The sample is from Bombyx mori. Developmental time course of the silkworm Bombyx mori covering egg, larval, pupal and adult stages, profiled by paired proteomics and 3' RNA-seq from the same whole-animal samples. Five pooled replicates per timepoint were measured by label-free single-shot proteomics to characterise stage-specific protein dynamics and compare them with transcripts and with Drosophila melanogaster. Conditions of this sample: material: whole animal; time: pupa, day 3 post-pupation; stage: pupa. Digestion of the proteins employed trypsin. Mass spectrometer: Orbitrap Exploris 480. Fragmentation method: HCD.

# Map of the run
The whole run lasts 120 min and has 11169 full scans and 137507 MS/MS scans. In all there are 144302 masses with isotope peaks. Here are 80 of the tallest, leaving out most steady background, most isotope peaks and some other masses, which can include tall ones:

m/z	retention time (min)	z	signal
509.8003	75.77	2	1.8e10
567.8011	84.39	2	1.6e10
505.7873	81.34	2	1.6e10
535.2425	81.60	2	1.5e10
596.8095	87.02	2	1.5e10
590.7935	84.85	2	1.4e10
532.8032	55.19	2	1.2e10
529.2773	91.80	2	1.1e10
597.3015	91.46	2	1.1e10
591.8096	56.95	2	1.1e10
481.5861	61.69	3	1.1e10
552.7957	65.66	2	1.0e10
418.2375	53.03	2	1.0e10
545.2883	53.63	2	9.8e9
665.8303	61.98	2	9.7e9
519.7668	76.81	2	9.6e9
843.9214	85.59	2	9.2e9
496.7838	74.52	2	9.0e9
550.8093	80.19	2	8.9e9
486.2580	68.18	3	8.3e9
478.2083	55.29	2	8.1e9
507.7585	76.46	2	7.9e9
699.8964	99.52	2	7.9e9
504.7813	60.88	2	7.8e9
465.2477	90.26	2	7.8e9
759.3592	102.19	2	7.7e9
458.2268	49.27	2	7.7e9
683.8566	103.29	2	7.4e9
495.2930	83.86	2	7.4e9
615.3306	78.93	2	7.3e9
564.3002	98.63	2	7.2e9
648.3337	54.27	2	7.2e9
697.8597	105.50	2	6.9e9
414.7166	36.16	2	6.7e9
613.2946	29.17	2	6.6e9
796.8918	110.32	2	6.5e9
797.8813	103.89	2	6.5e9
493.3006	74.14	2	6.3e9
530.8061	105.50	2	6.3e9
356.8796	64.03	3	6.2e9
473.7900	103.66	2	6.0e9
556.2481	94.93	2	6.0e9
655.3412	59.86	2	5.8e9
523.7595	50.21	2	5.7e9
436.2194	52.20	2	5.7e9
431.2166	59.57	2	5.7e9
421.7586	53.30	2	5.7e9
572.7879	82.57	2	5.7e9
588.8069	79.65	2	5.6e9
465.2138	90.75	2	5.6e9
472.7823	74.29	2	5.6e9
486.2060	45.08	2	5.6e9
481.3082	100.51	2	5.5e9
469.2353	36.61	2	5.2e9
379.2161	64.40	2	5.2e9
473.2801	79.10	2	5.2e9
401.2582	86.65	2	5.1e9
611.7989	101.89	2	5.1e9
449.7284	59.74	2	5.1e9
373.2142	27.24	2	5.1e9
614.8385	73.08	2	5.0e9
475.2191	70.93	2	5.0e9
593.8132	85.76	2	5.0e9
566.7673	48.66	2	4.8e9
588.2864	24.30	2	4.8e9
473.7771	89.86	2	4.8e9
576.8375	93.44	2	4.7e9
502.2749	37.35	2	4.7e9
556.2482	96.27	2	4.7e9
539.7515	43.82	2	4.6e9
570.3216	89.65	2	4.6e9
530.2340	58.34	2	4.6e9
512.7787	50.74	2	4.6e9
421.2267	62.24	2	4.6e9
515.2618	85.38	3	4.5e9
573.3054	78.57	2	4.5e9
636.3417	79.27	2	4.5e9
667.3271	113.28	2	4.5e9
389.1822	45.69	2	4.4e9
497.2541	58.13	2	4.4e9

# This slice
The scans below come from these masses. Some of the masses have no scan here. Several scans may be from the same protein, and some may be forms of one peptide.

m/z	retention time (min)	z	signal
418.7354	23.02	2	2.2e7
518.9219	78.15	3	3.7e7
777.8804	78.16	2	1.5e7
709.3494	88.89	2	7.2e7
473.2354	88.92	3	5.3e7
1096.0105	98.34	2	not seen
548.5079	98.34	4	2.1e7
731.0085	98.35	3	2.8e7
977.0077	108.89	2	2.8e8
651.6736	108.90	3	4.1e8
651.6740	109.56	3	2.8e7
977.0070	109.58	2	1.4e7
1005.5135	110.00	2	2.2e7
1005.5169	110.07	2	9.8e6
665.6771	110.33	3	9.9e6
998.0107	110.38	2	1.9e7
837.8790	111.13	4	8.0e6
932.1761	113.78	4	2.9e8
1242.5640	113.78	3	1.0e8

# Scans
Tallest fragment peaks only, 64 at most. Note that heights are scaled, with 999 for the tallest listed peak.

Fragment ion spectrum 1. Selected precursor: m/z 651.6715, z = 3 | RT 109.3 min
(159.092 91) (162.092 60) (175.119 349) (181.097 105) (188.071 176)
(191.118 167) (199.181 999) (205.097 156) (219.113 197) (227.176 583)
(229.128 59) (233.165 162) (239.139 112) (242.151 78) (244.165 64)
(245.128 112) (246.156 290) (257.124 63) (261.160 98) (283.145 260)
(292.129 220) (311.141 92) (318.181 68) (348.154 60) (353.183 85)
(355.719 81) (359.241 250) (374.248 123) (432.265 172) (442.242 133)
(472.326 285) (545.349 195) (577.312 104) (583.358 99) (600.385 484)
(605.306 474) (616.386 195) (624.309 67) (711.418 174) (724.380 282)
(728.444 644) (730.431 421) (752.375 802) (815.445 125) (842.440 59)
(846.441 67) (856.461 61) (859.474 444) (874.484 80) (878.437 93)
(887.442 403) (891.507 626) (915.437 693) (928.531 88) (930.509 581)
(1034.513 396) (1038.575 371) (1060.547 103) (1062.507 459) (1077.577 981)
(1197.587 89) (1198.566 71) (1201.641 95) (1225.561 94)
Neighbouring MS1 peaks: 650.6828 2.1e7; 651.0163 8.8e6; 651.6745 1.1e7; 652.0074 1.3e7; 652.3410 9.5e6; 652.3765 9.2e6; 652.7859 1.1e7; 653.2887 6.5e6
Rank 1: RGEVYFYFYQQLLAR
Conf.: 0.99
From: Sex-specific storage-protein 2 (SP2, P20613)
Peak assignments: [(175.119, "y1"), (246.156, "y2"), (359.241, "y3"), (472.326, "y4"), (600.385, "y5"), (728.444, "y6"), (891.507, "y7"), (1038.575, "y8"), (1201.641, "y9"), (442.242, "b4"), (605.306, "b5"), (752.375, "b6"), (915.437, "b7"), (1062.507, "b8"), (1225.561, "b9"), (229.128, "y2-NH3"), (583.358, "y5-NH3"), (711.418, "y6-NH3"), (874.484, "y7-NH3"), (577.312, "a5"), (724.380, "a6"), (887.442, "a7"), (1034.513, "a8"), (199.181, "int(LL-CO)"), (227.176, "int(LL)"), (242.151, "int(QL)"), (257.124, "int(QQ)"), (283.145, "int(YF-CO)"), (292.129, "int(YQ)"), (311.141, "int(YF)")]

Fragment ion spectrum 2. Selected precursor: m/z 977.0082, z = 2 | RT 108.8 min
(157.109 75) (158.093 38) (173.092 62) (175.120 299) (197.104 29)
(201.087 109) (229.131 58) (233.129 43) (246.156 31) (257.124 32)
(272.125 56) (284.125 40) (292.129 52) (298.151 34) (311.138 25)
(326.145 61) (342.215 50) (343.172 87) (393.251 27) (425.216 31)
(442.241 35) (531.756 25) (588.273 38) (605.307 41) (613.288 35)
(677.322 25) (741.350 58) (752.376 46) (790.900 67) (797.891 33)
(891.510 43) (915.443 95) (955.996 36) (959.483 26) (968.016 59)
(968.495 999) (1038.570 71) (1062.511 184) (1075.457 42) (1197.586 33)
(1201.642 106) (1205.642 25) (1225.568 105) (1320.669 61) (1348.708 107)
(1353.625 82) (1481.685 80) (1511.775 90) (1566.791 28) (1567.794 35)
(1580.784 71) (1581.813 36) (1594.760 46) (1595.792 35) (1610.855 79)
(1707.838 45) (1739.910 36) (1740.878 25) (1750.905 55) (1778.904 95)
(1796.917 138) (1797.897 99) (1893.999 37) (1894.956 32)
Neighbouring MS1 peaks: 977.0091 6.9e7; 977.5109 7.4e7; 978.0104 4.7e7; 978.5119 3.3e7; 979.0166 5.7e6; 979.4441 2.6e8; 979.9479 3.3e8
The same neutral mass as scan 1, in a different charge state. Shared peaks include scan 1's b7, b8, b9, y1, y2, y7, y8 and y9.
Rank 1: RGEVYFYFYQQLLAR
Conf.: 0.99
From: Sex-specific storage-protein 2 (SP2, P20613)
Peak assignments: [(175.120, "y1"), (246.156, "y2"), (891.510, "y7"), (1038.570, "y8"), (1201.642, "y9"), (1348.708, "y10"), (1511.775, "y11"), (1610.855, "y12"), (1739.910, "y13"), (1796.917, "y14"), (343.172, "b3"), (442.241, "b4"), (605.307, "b5"), (752.376, "b6"), (915.443, "b7"), (1062.511, "b8"), (531.756, "b8^2"), (1225.568, "b9"), (613.288, "b9^2"), (1353.625, "b10"), (677.322, "b10^2"), (1481.685, "b11"), (741.350, "b11^2"), (1594.760, "b12"), (797.891, "b12^2"), (1707.838, "b13"), (1778.904, "b14"), (157.109, "y1-H2O"), (158.093, "y1-NH3"), (229.131, "y2-NH3"), (342.215, "y3-NH3"), (197.104, "b2-NH3"), (326.145, "b3-NH3"), (425.216, "b4-NH3"), (588.273, "b5-NH3"), (1750.905, "a14"), (968.016, "precursor-H2O^2"), (968.495, "precursor-NH3^2"), (257.124, "int(QQ)"), (292.129, "int(YQ)"), (311.138, "int(YF)")]

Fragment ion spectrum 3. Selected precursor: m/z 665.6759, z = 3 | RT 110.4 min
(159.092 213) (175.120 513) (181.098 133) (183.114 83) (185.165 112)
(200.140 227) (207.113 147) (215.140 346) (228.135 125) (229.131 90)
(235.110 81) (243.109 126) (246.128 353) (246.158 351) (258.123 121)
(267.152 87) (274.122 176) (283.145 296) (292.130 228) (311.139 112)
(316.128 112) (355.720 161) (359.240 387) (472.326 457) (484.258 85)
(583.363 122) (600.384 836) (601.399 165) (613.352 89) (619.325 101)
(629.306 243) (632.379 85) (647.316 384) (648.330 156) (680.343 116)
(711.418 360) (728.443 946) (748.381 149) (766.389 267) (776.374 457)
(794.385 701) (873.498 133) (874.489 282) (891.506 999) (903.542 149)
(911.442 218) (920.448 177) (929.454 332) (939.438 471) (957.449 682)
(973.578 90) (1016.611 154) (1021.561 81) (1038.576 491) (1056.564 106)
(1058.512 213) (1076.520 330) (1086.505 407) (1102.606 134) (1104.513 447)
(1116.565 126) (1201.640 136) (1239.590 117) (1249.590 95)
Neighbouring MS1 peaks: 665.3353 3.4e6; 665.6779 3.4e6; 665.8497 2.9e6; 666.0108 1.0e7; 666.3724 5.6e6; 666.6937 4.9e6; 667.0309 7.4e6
Compared with scan 2, the neutral mass is about 42.00 Da heavier. Recurring here: that scan's y1, y2, y7, y8 and y9. Moved by the same mass: that scan's b5 to 647.316, b6 to 794.385, b7 to 957.449, b8 to 1104.513.
Rank 1: [+42.0106]-RGEVYFYFYQQLLAR
Conf.: 0.85
Alternatives: anything else (0.15)
From: Sex-specific storage-protein 2 (SP2, P20613)
Peak assignments: [(175.120, "y1"), (246.158, "y2"), (359.240, "y3"), (472.326, "y4"), (600.384, "y5"), (728.443, "y6"), (891.506, "y7"), (1038.576, "y8"), (1201.640, "y9"), (484.258, "b4"), (647.316, "b5"), (794.385, "b6"), (957.449, "b7"), (1104.513, "b8"), (229.131, "y2-NH3"), (583.363, "y5-NH3"), (711.418, "y6-NH3"), (629.306, "b5-H2O"), (776.374, "b6-H2O"), (939.438, "b7-H2O"), (1086.505, "b8-H2O"), (619.325, "a5"), (766.389, "a6"), (929.454, "a7"), (1076.520, "a8"), (283.145, "int(YF-CO)"), (292.130, "int(YQ)"), (311.139, "int(YF)")]

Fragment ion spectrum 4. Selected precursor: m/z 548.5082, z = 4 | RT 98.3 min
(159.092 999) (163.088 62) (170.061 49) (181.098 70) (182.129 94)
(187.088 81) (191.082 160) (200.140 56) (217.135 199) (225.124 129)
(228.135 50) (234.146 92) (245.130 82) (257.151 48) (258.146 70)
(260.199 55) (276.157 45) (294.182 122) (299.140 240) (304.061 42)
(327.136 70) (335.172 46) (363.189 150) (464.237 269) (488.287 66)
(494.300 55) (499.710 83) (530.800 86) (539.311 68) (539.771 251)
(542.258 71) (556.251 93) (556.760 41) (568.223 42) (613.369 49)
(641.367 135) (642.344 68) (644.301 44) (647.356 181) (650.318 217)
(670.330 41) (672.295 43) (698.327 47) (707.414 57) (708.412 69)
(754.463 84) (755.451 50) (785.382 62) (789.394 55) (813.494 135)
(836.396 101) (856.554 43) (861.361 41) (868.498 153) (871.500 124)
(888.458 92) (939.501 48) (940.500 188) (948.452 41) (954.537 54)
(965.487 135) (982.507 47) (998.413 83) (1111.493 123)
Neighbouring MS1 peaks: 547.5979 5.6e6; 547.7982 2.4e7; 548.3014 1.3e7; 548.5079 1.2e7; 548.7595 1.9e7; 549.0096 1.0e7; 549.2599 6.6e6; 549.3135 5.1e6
Rank 1: YYYFHSHLPFWWTSEK
Conf.: 0.99
From: Sex-specific storage-protein 2 (SP2, P20613)
Peak assignments: [(276.157, "y2"), (363.189, "y3"), (464.237, "y4"), (650.318, "y5"), (836.396, "y6"), (327.136, "b2"), (861.361, "b6"), (998.413, "b7"), (499.710, "b7^2"), (1111.493, "b8"), (556.251, "b8^2"), (258.146, "y2-H2O"), (299.140, "a2"), (159.092, "immonium W")]

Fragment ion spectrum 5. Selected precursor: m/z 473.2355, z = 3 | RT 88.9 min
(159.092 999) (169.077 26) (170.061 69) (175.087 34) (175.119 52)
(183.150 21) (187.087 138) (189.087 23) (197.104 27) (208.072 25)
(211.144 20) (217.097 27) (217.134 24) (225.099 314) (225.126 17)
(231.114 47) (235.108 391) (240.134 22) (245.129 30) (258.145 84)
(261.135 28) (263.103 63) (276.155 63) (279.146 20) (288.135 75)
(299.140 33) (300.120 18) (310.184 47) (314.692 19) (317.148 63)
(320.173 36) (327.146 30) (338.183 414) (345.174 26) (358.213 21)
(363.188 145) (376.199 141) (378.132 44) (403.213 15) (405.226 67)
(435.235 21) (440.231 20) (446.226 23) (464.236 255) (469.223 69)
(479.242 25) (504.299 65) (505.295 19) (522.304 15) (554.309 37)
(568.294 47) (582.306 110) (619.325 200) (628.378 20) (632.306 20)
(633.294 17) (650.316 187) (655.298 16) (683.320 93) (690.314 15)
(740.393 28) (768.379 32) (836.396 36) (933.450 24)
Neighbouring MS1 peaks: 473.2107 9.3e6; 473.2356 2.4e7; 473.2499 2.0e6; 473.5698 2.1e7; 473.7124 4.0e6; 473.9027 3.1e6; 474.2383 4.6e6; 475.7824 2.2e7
Compared with scan 4, this peptide measures about 773.32 Da lighter. The peaks in common include scan 4's y2, y3, y4, y5 and y6. Moved by the same mass: scan 4's b7 to 225.099 (b2 here), b8 to 338.183 (b3 here).
Rank 1: SHLPFWWTSEK
Conf.: 0.99
From: Sex-specific storage-protein 2 (SP2, P20613)
Peak assignments: [(276.155, "y2"), (363.188, "y3"), (464.236, "y4"), (650.316, "y5"), (836.396, "y6"), (225.099, "b2"), (338.183, "b3"), (435.235, "b4"), (582.306, "b5"), (768.379, "b6"), (258.145, "y2-H2O"), (345.174, "y3-H2O"), (446.226, "y4-H2O"), (632.306, "y5-H2O"), (633.294, "y5-NH3"), (317.148, "y5-NH3^2"), (320.173, "b3-H2O"), (197.104, "a2"), (310.184, "a3"), (554.309, "a5"), (740.393, "a6"), (183.150, "int(LP-CO)"), (189.087, "int(TS)"), (211.144, "int(LP)"), (217.134, "int(PF-CO)"), (245.129, "int(PF)"), (288.135, "int(WT)"), (358.213, "int(LPF)"), (159.092, "immonium W")]

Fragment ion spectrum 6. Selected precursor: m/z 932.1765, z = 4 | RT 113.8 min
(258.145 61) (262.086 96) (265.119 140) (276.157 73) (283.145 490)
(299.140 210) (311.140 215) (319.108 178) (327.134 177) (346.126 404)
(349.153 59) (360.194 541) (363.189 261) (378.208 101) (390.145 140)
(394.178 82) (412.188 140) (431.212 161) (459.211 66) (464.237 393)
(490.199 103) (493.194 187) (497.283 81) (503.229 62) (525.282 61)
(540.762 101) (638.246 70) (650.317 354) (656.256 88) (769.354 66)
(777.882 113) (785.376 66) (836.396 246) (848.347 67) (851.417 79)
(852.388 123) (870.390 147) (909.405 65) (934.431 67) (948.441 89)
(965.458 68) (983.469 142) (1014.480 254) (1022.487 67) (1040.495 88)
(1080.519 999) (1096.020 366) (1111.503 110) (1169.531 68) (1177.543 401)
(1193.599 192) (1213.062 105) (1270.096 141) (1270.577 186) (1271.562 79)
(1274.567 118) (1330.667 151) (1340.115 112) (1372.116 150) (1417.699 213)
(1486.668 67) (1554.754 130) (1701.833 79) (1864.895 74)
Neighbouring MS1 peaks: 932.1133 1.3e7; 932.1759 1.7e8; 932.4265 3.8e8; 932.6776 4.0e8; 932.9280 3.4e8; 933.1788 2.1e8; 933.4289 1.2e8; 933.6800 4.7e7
Compared with scan 4, this peptide measures about 1534.67 Da heavier. The peaks in common include scan 4's y2, y3, y4, y5 and y6.
Rank 1: LTYFTEDIGM[+15.9949]NAYYYYFHSHLPFWWTSEK
Conf.: 0.99
From: Sex-specific storage-protein 2 (SP2, P20613)
Peak assignments: [(276.157, "y2"), (363.189, "y3"), (464.237, "y4"), (650.317, "y5"), (836.396, "y6"), (1080.519, "y8"), (540.762, "y8^2"), (1193.599, "y9"), (1330.667, "y10"), (1417.699, "y11"), (1554.754, "y12"), (777.882, "y12^2"), (1701.833, "y13"), (851.417, "y13^2"), (1864.895, "y14"), (1014.480, "y15^2"), (1096.020, "y16^2"), (1177.543, "y17^2"), (1213.062, "y18^2"), (1270.096, "y19^2"), (378.208, "b3"), (870.390, "b7"), (983.469, "b8"), (1040.495, "b9"), (1372.116, "b22^2"), (258.145, "y2-H2O"), (360.194, "b3-H2O"), (852.388, "b7-H2O"), (965.458, "b8-H2O"), (1022.487, "b9-H2O"), (1169.531, "b10-H2O"), (262.086, "int(M[+15.9949]N)"), (265.119, "int(TY)"), (283.145, "int(YF-CO)"), (299.140, "int(YY-CO)"), (311.140, "int(YF)"), (319.108, "int(GM[+15.9949]N)"), (327.134, "int(YY)"), (346.126, "int(TED)"), (349.153, "int(NAY)"), (390.145, "int(GM[+15.9949]NA)"), (394.178, "int(TYF-H2O)"), (412.188, "int(TYF)"), (431.212, "int(PFW)"), (459.211, "int(TEDI)"), (490.199, "int(YYY)"), (493.194, "int(FTED)")]

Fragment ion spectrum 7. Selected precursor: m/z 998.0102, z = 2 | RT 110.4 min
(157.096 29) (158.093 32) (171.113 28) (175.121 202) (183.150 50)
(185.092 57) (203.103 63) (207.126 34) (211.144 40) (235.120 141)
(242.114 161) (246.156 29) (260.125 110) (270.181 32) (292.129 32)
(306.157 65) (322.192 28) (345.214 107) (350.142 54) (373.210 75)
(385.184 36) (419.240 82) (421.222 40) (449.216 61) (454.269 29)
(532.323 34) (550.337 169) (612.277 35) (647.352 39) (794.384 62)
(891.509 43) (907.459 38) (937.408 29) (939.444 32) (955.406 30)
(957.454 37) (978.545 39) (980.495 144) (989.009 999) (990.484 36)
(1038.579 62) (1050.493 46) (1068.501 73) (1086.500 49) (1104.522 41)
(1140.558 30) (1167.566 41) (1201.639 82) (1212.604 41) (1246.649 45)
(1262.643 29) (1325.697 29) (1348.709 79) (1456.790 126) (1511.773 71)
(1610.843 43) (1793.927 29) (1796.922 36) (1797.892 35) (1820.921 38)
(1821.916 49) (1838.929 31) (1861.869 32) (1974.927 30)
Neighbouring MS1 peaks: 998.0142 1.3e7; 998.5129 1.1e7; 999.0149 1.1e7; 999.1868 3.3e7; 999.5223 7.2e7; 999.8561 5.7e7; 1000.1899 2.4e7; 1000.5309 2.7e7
The same neutral mass as scan 3, at another charge and at about the same time. Recurring here: that scan's b6, b7, b8, y1, y2, y7, y8 and y9.
Rank 1: [+42.0106]-RGEVYFYFYQQLLAR
Conf.: 0.85
Alternatives: anything else (0.15)
From: Sex-specific storage-protein 2 (SP2, P20613)
Peak assignments: [(175.121, "y1"), (246.156, "y2"), (891.509, "y7"), (1038.579, "y8"), (1201.639, "y9"), (1348.709, "y10"), (1511.773, "y11"), (1610.843, "y12"), (1796.922, "y14"), (385.184, "b3"), (794.384, "b6"), (957.454, "b7"), (1104.522, "b8"), (1820.921, "b14"), (158.093, "y1-NH3"), (939.444, "b7-H2O"), (1086.500, "b8-H2O"), (989.009, "precursor-H2O^2"), (292.129, "int(YQ)"), (1821.916, "b14 M+1")]

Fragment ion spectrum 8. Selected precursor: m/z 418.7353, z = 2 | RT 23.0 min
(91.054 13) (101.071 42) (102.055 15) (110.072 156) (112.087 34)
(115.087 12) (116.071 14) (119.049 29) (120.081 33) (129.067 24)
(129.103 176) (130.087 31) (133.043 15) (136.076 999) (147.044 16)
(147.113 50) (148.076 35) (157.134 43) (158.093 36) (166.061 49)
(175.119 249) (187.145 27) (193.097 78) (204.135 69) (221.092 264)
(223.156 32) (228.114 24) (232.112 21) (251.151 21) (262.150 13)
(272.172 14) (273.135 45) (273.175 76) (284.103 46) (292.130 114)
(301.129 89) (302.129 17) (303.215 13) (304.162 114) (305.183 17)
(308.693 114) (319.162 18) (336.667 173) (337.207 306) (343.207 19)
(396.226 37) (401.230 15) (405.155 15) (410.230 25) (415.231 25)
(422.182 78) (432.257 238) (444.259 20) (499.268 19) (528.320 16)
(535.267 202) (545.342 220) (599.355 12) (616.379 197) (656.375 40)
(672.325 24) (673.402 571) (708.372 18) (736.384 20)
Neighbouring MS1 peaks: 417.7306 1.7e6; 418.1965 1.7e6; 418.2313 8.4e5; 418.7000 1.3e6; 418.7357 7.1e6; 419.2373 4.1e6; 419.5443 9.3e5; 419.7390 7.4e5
Rank 1: YGALKER
Conf.: 0.99
From: Sex-specific storage-protein 2 (SP2, P20613)
Peak assignments: [(175.119, "y1"), (304.162, "y2"), (432.257, "y3"), (545.342, "y4"), (273.175, "y4^2"), (616.379, "y5"), (308.693, "y5^2"), (673.402, "y6"), (337.207, "y6^2"), (221.092, "b2"), (292.130, "b3"), (158.093, "y1-NH3"), (415.231, "y3-NH3"), (528.320, "y4-NH3"), (599.355, "y5-NH3"), (656.375, "y6-NH3"), (193.097, "a2"), (101.071, "int(GA-CO)"), (129.067, "int(GA)"), (102.055, "immonium E"), (112.087, "immonium R-NH3"), (136.076, "immonium Y")]

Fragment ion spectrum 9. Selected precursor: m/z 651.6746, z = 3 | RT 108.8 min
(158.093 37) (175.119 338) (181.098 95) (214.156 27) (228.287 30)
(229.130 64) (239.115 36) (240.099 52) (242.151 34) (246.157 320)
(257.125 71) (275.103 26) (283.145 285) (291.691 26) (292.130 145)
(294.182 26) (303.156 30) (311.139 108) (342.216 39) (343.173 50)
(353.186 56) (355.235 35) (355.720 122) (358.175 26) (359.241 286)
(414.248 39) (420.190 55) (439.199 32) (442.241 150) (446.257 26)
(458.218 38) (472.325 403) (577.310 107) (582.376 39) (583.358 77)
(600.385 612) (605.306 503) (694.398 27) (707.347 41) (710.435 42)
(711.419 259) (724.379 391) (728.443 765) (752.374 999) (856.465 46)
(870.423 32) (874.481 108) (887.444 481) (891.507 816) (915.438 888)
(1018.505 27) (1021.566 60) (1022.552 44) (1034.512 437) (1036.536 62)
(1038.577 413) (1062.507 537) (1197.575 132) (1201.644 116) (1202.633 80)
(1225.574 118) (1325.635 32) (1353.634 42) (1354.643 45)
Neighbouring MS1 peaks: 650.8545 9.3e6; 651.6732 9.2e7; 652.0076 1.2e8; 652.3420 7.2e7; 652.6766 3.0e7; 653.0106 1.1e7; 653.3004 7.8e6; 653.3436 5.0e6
Same neutral mass as scan 2, at another charge and at about the same time. Shared peaks include scan 2's b8, b9, b10, y1, y2, y7, y8 and y9.
Rank 1: RGEVYFYFYQQLLAR
Conf.: 0.99
From: Sex-specific storage-protein 2 (SP2, P20613)
Peak assignments: [(175.119, "y1"), (246.157, "y2"), (359.241, "y3"), (472.325, "y4"), (600.385, "y5"), (728.443, "y6"), (891.507, "y7"), (446.257, "y7^2"), (1038.577, "y8"), (1201.644, "y9"), (343.173, "b3"), (442.241, "b4"), (605.306, "b5"), (303.156, "b5^2"), (752.374, "b6"), (915.438, "b7"), (458.218, "b7^2"), (1062.507, "b8"), (1225.574, "b9"), (1353.634, "b10"), (158.093, "y1-NH3"), (229.130, "y2-NH3"), (342.216, "y3-NH3"), (583.358, "y5-NH3"), (711.419, "y6-NH3"), (874.481, "y7-NH3"), (414.248, "a4"), (577.310, "a5"), (724.379, "a6"), (887.444, "a7"), (1034.512, "a8"), (1197.575, "a9"), (1325.635, "a10"), (214.156, "int(QL-CO)"), (242.151, "int(QL)"), (257.125, "int(QQ)"), (283.145, "int(YF-CO)"), (292.130, "int(YQ)"), (311.139, "int(YF)"), (355.235, "int(QLL)"), (420.190, "int(YQQ)"), (439.199, "int(FYQ)"), (1354.643, "b10 M+1")]

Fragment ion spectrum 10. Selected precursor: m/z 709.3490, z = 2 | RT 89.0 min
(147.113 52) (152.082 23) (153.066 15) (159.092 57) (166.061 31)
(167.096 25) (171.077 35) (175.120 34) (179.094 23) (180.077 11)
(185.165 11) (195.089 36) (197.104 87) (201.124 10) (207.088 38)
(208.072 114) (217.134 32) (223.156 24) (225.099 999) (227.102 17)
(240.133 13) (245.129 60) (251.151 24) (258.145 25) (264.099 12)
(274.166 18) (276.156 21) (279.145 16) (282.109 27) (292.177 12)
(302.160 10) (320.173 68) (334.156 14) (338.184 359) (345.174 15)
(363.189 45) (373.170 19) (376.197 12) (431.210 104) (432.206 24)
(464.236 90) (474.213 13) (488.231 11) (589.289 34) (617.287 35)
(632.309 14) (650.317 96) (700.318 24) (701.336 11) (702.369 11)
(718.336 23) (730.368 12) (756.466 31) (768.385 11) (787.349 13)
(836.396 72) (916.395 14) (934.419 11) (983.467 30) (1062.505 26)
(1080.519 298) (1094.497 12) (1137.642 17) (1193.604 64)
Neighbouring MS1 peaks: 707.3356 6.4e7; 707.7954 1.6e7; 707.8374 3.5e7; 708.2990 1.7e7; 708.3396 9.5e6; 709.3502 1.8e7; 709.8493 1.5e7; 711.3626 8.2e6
Same neutral mass as scan 5, in a different charge state and at about the same time. Shared peaks include that scan's b2, b3, b6, y2, y3, y4, y5 and y6.
Rank 1: SHLPFWWTSEK
Conf.: 0.99
From: Sex-specific storage-protein 2 (SP2, P20613)
Peak assignments: [(147.113, "y1"), (276.156, "y2"), (363.189, "y3"), (464.236, "y4"), (650.317, "y5"), (836.396, "y6"), (983.467, "y7"), (1080.519, "y8"), (1193.604, "y9"), (225.099, "b2"), (338.184, "b3"), (768.385, "b6"), (258.145, "y2-H2O"), (345.174, "y3-H2O"), (632.309, "y5-H2O"), (1062.505, "y8-H2O"), (207.088, "b2-H2O"), (320.173, "b3-H2O"), (197.104, "a2"), (217.134, "int(PF-CO)"), (223.156, "int(HL-CO)"), (245.129, "int(PF)"), (251.151, "int(HL)"), (334.156, "int(FW)"), (373.170, "int(WW)"), (431.210, "int(PFW)"), (474.213, "int(WWT)"), (617.287, "int(PFWW)"), (718.336, "int(PFWWT)"), (159.092, "immonium W")]

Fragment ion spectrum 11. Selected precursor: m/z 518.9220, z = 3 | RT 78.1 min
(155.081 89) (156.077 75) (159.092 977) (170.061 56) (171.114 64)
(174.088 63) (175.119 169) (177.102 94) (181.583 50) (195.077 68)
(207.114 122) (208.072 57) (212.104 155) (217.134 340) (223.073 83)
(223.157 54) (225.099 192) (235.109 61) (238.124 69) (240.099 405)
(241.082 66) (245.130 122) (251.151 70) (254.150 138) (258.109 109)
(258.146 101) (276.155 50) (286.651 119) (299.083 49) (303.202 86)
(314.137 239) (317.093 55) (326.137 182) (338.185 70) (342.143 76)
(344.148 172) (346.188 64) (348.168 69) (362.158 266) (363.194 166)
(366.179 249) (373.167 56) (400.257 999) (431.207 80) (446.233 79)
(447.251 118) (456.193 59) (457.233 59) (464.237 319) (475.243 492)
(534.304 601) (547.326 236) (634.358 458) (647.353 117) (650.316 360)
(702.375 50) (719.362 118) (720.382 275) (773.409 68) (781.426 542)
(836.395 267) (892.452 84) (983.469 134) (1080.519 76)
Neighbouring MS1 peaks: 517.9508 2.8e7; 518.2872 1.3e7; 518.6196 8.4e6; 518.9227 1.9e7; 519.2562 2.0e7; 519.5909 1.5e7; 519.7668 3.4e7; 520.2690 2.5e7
Relative to scan 5, this peptide measures about 137.06 Da heavier. Recurring here: scan 5's y2, y4, y5 and y6. Moved by the same mass: that scan's b2 to 362.158 (b3 here), b3 to 475.243 (b4 here), b5 to 719.362 (b6 here).
Rank 1: HSHLPFWWTSEK
Conf.: 0.99
From: Sex-specific storage-protein 2 (SP2, P20613)
Peak assignments: [(276.155, "y2"), (464.237, "y4"), (650.316, "y5"), (836.395, "y6"), (983.469, "y7"), (1080.519, "y8"), (225.099, "b2"), (362.158, "b3"), (181.583, "b3^2"), (475.243, "b4"), (238.124, "b4^2"), (286.651, "b5^2"), (719.362, "b6"), (258.146, "y2-H2O"), (344.148, "b3-H2O"), (457.233, "b4-H2O"), (338.185, "int(SHL)"), (431.207, "int(PFW)"), (159.092, "immonium W")]

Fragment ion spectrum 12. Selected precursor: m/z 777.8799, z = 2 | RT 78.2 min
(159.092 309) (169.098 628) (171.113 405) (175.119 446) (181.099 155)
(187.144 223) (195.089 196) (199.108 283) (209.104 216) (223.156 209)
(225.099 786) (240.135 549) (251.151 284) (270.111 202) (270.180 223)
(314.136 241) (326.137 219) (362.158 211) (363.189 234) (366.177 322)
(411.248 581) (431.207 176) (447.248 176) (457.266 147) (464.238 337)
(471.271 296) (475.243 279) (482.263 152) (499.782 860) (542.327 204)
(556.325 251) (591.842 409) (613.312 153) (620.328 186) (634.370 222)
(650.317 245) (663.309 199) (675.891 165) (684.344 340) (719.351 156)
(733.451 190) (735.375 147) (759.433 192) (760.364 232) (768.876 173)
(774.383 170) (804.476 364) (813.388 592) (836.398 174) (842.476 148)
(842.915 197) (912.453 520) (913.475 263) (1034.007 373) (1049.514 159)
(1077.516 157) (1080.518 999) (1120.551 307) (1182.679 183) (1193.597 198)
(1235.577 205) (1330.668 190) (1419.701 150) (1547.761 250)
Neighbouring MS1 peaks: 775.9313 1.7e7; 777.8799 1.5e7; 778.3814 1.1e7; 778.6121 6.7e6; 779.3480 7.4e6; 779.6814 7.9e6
The same neutral mass as scan 11, at another charge and at about the same time. Recurring here: scan 11's b2, b3, b4, y4, y5, y6 and y8.
Rank 1: HSHLPFWWTSEK
Conf.: 0.99
From: Sex-specific storage-protein 2 (SP2, P20613)
Peak assignments: [(363.189, "y3"), (464.238, "y4"), (650.317, "y5"), (836.398, "y6"), (1080.518, "y8"), (1193.597, "y9"), (1330.668, "y10"), (225.099, "b2"), (362.158, "b3"), (475.243, "b4"), (447.248, "a4"), (768.876, "precursor-H2O^2"), (431.207, "int(PFW)"), (159.092, "immonium W")]

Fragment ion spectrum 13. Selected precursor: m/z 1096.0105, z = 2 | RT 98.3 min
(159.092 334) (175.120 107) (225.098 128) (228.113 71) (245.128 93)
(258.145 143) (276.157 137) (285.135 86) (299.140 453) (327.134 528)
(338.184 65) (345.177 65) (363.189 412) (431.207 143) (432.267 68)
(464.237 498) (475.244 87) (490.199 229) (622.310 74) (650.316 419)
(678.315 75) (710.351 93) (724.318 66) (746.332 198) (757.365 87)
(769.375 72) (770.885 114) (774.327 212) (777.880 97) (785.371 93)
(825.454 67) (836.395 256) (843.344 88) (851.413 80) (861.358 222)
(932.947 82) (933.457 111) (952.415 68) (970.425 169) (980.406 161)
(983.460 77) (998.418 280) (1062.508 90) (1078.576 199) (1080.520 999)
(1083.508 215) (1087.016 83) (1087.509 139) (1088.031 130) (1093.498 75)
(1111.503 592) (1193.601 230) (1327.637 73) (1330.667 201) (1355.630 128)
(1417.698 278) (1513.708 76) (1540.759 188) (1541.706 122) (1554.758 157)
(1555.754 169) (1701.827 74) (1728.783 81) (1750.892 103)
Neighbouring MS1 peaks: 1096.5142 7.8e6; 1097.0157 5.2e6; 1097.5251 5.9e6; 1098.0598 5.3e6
The same neutral mass as scan 4, at another charge and at about the same time. Recurring here: scan 4's b6, b7, b8, y2, y3, y4, y5 and y6.
Rank 1: YYYFHSHLPFWWTSEK
Conf.: 0.99
From: Sex-specific storage-protein 2 (SP2, P20613)
Peak assignments: [(276.157, "y2"), (363.189, "y3"), (464.237, "y4"), (650.316, "y5"), (836.395, "y6"), (983.460, "y7"), (1080.520, "y8"), (1193.601, "y9"), (1330.667, "y10"), (1417.698, "y11"), (1554.758, "y12"), (777.880, "y12^2"), (1701.827, "y13"), (851.413, "y13^2"), (932.947, "y14^2"), (327.134, "b2"), (490.199, "b3"), (774.327, "b5"), (861.358, "b6"), (998.418, "b7"), (1111.503, "b8"), (1355.630, "b10"), (678.315, "b10^2"), (1541.706, "b11"), (258.145, "y2-H2O"), (345.177, "y3-H2O"), (1062.508, "y8-H2O"), (769.375, "y12-NH3^2"), (843.344, "b6-H2O"), (980.406, "b7-H2O"), (1093.498, "b8-H2O"), (299.140, "a2"), (746.332, "a5"), (970.425, "a7"), (1083.508, "a8"), (1327.637, "a10"), (1513.708, "a11"), (1087.016, "precursor-H2O^2"), (1087.509, "precursor-NH3^2"), (225.098, "int(HS)"), (245.128, "int(PF)"), (285.135, "int(FH)"), (338.184, "int(SHL)"), (431.207, "int(PFW)"), (475.244, "int(HSHL)"), (159.092, "immonium W"), (933.457, "y14^2 M+1"), (1555.754, "y12 M+1")]

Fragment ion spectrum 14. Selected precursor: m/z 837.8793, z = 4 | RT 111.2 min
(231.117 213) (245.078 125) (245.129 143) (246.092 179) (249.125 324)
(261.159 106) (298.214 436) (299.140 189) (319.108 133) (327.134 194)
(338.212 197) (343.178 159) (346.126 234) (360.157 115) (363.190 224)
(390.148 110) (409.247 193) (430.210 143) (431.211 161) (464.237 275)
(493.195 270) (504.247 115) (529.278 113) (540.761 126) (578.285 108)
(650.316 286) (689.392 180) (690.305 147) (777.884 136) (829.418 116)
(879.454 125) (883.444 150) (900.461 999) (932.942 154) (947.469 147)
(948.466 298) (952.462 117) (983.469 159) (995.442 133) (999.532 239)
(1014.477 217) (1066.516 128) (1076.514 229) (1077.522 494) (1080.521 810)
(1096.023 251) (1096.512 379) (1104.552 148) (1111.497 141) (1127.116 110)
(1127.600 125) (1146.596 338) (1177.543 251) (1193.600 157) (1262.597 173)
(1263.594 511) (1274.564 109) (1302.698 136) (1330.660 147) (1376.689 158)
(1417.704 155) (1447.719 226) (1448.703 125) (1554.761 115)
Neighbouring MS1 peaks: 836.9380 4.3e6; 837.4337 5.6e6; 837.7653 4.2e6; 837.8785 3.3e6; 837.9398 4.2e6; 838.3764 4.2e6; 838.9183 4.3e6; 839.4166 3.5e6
Relative to scan 6, the neutral mass is about 377.19 Da lighter. Recurring here: that scan's y9, y10, y11, y12, y12^2, y15^2, y16^2 and y17^2. Shifted by that mass: scan 6's b7 to 493.195 (b4 here).
Rank 1: FTEDIGM[+15.9949]NAYYYYFHSHLPFWWTSEK
Conf.: 0.99
From: Sex-specific storage-protein 2 (SP2, P20613)
Peak assignments: [(363.190, "y3"), (464.237, "y4"), (650.316, "y5"), (983.469, "y7"), (1080.521, "y8"), (540.761, "y8^2"), (1193.600, "y9"), (1330.660, "y10"), (1417.704, "y11"), (1554.761, "y12"), (777.884, "y12^2"), (932.942, "y14^2"), (1014.477, "y15^2"), (1096.023, "y16^2"), (1177.543, "y17^2"), (249.125, "b2"), (493.195, "b4"), (231.117, "b2-H2O"), (360.157, "b3-H2O"), (319.108, "int(GM[+15.9949]N)"), (346.126, "int(TED)"), (390.148, "int(GM[+15.9949]NA)"), (431.211, "int(PFW)")]

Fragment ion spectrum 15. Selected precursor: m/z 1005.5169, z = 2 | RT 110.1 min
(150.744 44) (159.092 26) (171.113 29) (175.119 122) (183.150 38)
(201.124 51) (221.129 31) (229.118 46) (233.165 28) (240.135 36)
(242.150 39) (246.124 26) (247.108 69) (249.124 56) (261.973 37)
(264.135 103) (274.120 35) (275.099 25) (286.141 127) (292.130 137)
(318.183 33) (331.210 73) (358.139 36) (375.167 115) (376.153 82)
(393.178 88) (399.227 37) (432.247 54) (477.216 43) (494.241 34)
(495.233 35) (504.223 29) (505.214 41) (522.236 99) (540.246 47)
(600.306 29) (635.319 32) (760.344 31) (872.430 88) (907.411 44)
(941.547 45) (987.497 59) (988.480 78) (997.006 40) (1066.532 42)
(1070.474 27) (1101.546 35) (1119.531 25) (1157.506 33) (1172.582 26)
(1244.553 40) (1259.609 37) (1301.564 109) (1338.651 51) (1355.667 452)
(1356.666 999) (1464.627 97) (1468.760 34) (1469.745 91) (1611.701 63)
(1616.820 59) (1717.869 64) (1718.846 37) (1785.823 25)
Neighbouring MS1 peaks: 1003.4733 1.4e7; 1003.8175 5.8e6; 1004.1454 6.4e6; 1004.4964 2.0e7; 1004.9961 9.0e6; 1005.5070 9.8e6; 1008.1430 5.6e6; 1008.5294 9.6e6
Rank 1: [+57.0215]-RGEVYFYFYQQLLAR
Conf.: 0.25
Alternatives: anything else (0.75)
From: Sex-specific storage-protein 2 (SP2, P20613), if the peptide is right
Peak assignments: [(175.119, "y1"), (1119.531, "b8"), (997.006, "precursor-NH3^2")]

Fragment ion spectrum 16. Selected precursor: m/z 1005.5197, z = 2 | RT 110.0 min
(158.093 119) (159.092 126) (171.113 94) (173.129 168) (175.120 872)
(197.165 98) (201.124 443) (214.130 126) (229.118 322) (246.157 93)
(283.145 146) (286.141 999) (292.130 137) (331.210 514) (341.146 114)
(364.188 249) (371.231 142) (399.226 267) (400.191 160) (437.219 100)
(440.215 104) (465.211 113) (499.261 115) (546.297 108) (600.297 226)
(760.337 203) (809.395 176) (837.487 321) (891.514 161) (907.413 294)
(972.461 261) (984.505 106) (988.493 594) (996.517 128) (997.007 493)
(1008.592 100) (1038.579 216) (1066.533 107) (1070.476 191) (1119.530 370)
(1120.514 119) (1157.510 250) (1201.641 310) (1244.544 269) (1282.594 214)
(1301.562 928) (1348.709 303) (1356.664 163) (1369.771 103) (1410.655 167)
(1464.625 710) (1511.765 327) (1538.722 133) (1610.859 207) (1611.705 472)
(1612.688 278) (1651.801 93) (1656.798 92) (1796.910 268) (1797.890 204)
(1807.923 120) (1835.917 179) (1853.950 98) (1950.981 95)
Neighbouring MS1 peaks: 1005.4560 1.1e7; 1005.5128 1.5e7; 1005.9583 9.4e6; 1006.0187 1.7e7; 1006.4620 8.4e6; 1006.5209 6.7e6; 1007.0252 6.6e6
Against scan 9, this peptide measures about 57.02 Da heavier. Recurring here: that scan's y1, y2, y7, y8 and y9. Shifted by that mass: that scan's b3 to 400.191, b4 to 499.261, b6 to 809.395, b7 to 972.461, b8 to 1119.530.
Rank 1: [+57.0215]-RGEVYFYFYQQLLAR
Conf.: 0.55
Alternatives: anything else (0.45)
From: Sex-specific storage-protein 2 (SP2, P20613), if the peptide is right
Peak assignments: [(175.120, "y1"), (246.157, "y2"), (891.514, "y7"), (1038.579, "y8"), (1201.641, "y9"), (1348.709, "y10"), (1511.765, "y11"), (1610.859, "y12"), (1796.910, "y14"), (214.130, "b1"), (400.191, "b3"), (499.261, "b4"), (809.395, "b6"), (972.461, "b7"), (1119.530, "b8"), (1282.594, "b9"), (1410.655, "b10"), (1538.722, "b11"), (1651.801, "b12"), (1835.917, "b14"), (158.093, "y1-NH3"), (1807.923, "a14"), (996.517, "precursor-H2O^2"), (997.007, "precursor-NH3^2"), (286.141, "int(GEV)")]

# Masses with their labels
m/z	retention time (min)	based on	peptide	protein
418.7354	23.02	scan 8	YGALKER	SP2
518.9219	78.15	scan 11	HSHLPFWWTSEK	SP2
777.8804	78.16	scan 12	HSHLPFWWTSEK	SP2
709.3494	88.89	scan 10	SHLPFWWTSEK	SP2
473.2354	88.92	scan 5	SHLPFWWTSEK	SP2
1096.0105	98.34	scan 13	YYYFHSHLPFWWTSEK	SP2
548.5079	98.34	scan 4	YYYFHSHLPFWWTSEK	SP2
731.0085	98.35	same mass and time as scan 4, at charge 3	YYYFHSHLPFWWTSEK	SP2
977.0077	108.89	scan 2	RGEVYFYFYQQLLAR	SP2
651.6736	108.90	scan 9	RGEVYFYFYQQLLAR	SP2
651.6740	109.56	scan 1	RGEVYFYFYQQLLAR	SP2
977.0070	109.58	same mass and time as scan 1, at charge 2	RGEVYFYFYQQLLAR	SP2
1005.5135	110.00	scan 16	[+57.0215]-RGEVYFYFYQQLLAR (uncertain)	SP2, if the peptide is right
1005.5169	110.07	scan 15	[+57.0215]-RGEVYFYFYQQLLAR (only a guess)	SP2, if the peptide is right
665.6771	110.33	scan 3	[+42.0106]-RGEVYFYFYQQLLAR	SP2
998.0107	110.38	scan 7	[+42.0106]-RGEVYFYFYQQLLAR	SP2
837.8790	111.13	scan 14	FTEDIGM[+15.9949]NAYYYYFHSHLPFWWTSEK	SP2
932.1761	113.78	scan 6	LTYFTEDIGM[+15.9949]NAYYYYFHSHLPFWWTSEK	SP2
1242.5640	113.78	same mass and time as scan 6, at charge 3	LTYFTEDIGM[+15.9949]NAYYYYFHSHLPFWWTSEK	SP2

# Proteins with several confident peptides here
- Scans 1, 2, 3, 4, 5, 6, 7, 8, 9, 10, 11, 12, 13 and 14: 7 peptides of Sex-specific storage-protein 2 (SP2, P20613). These scans cover residues 225-275 of its 704 residues. Scans 15 and 16 may belong here too.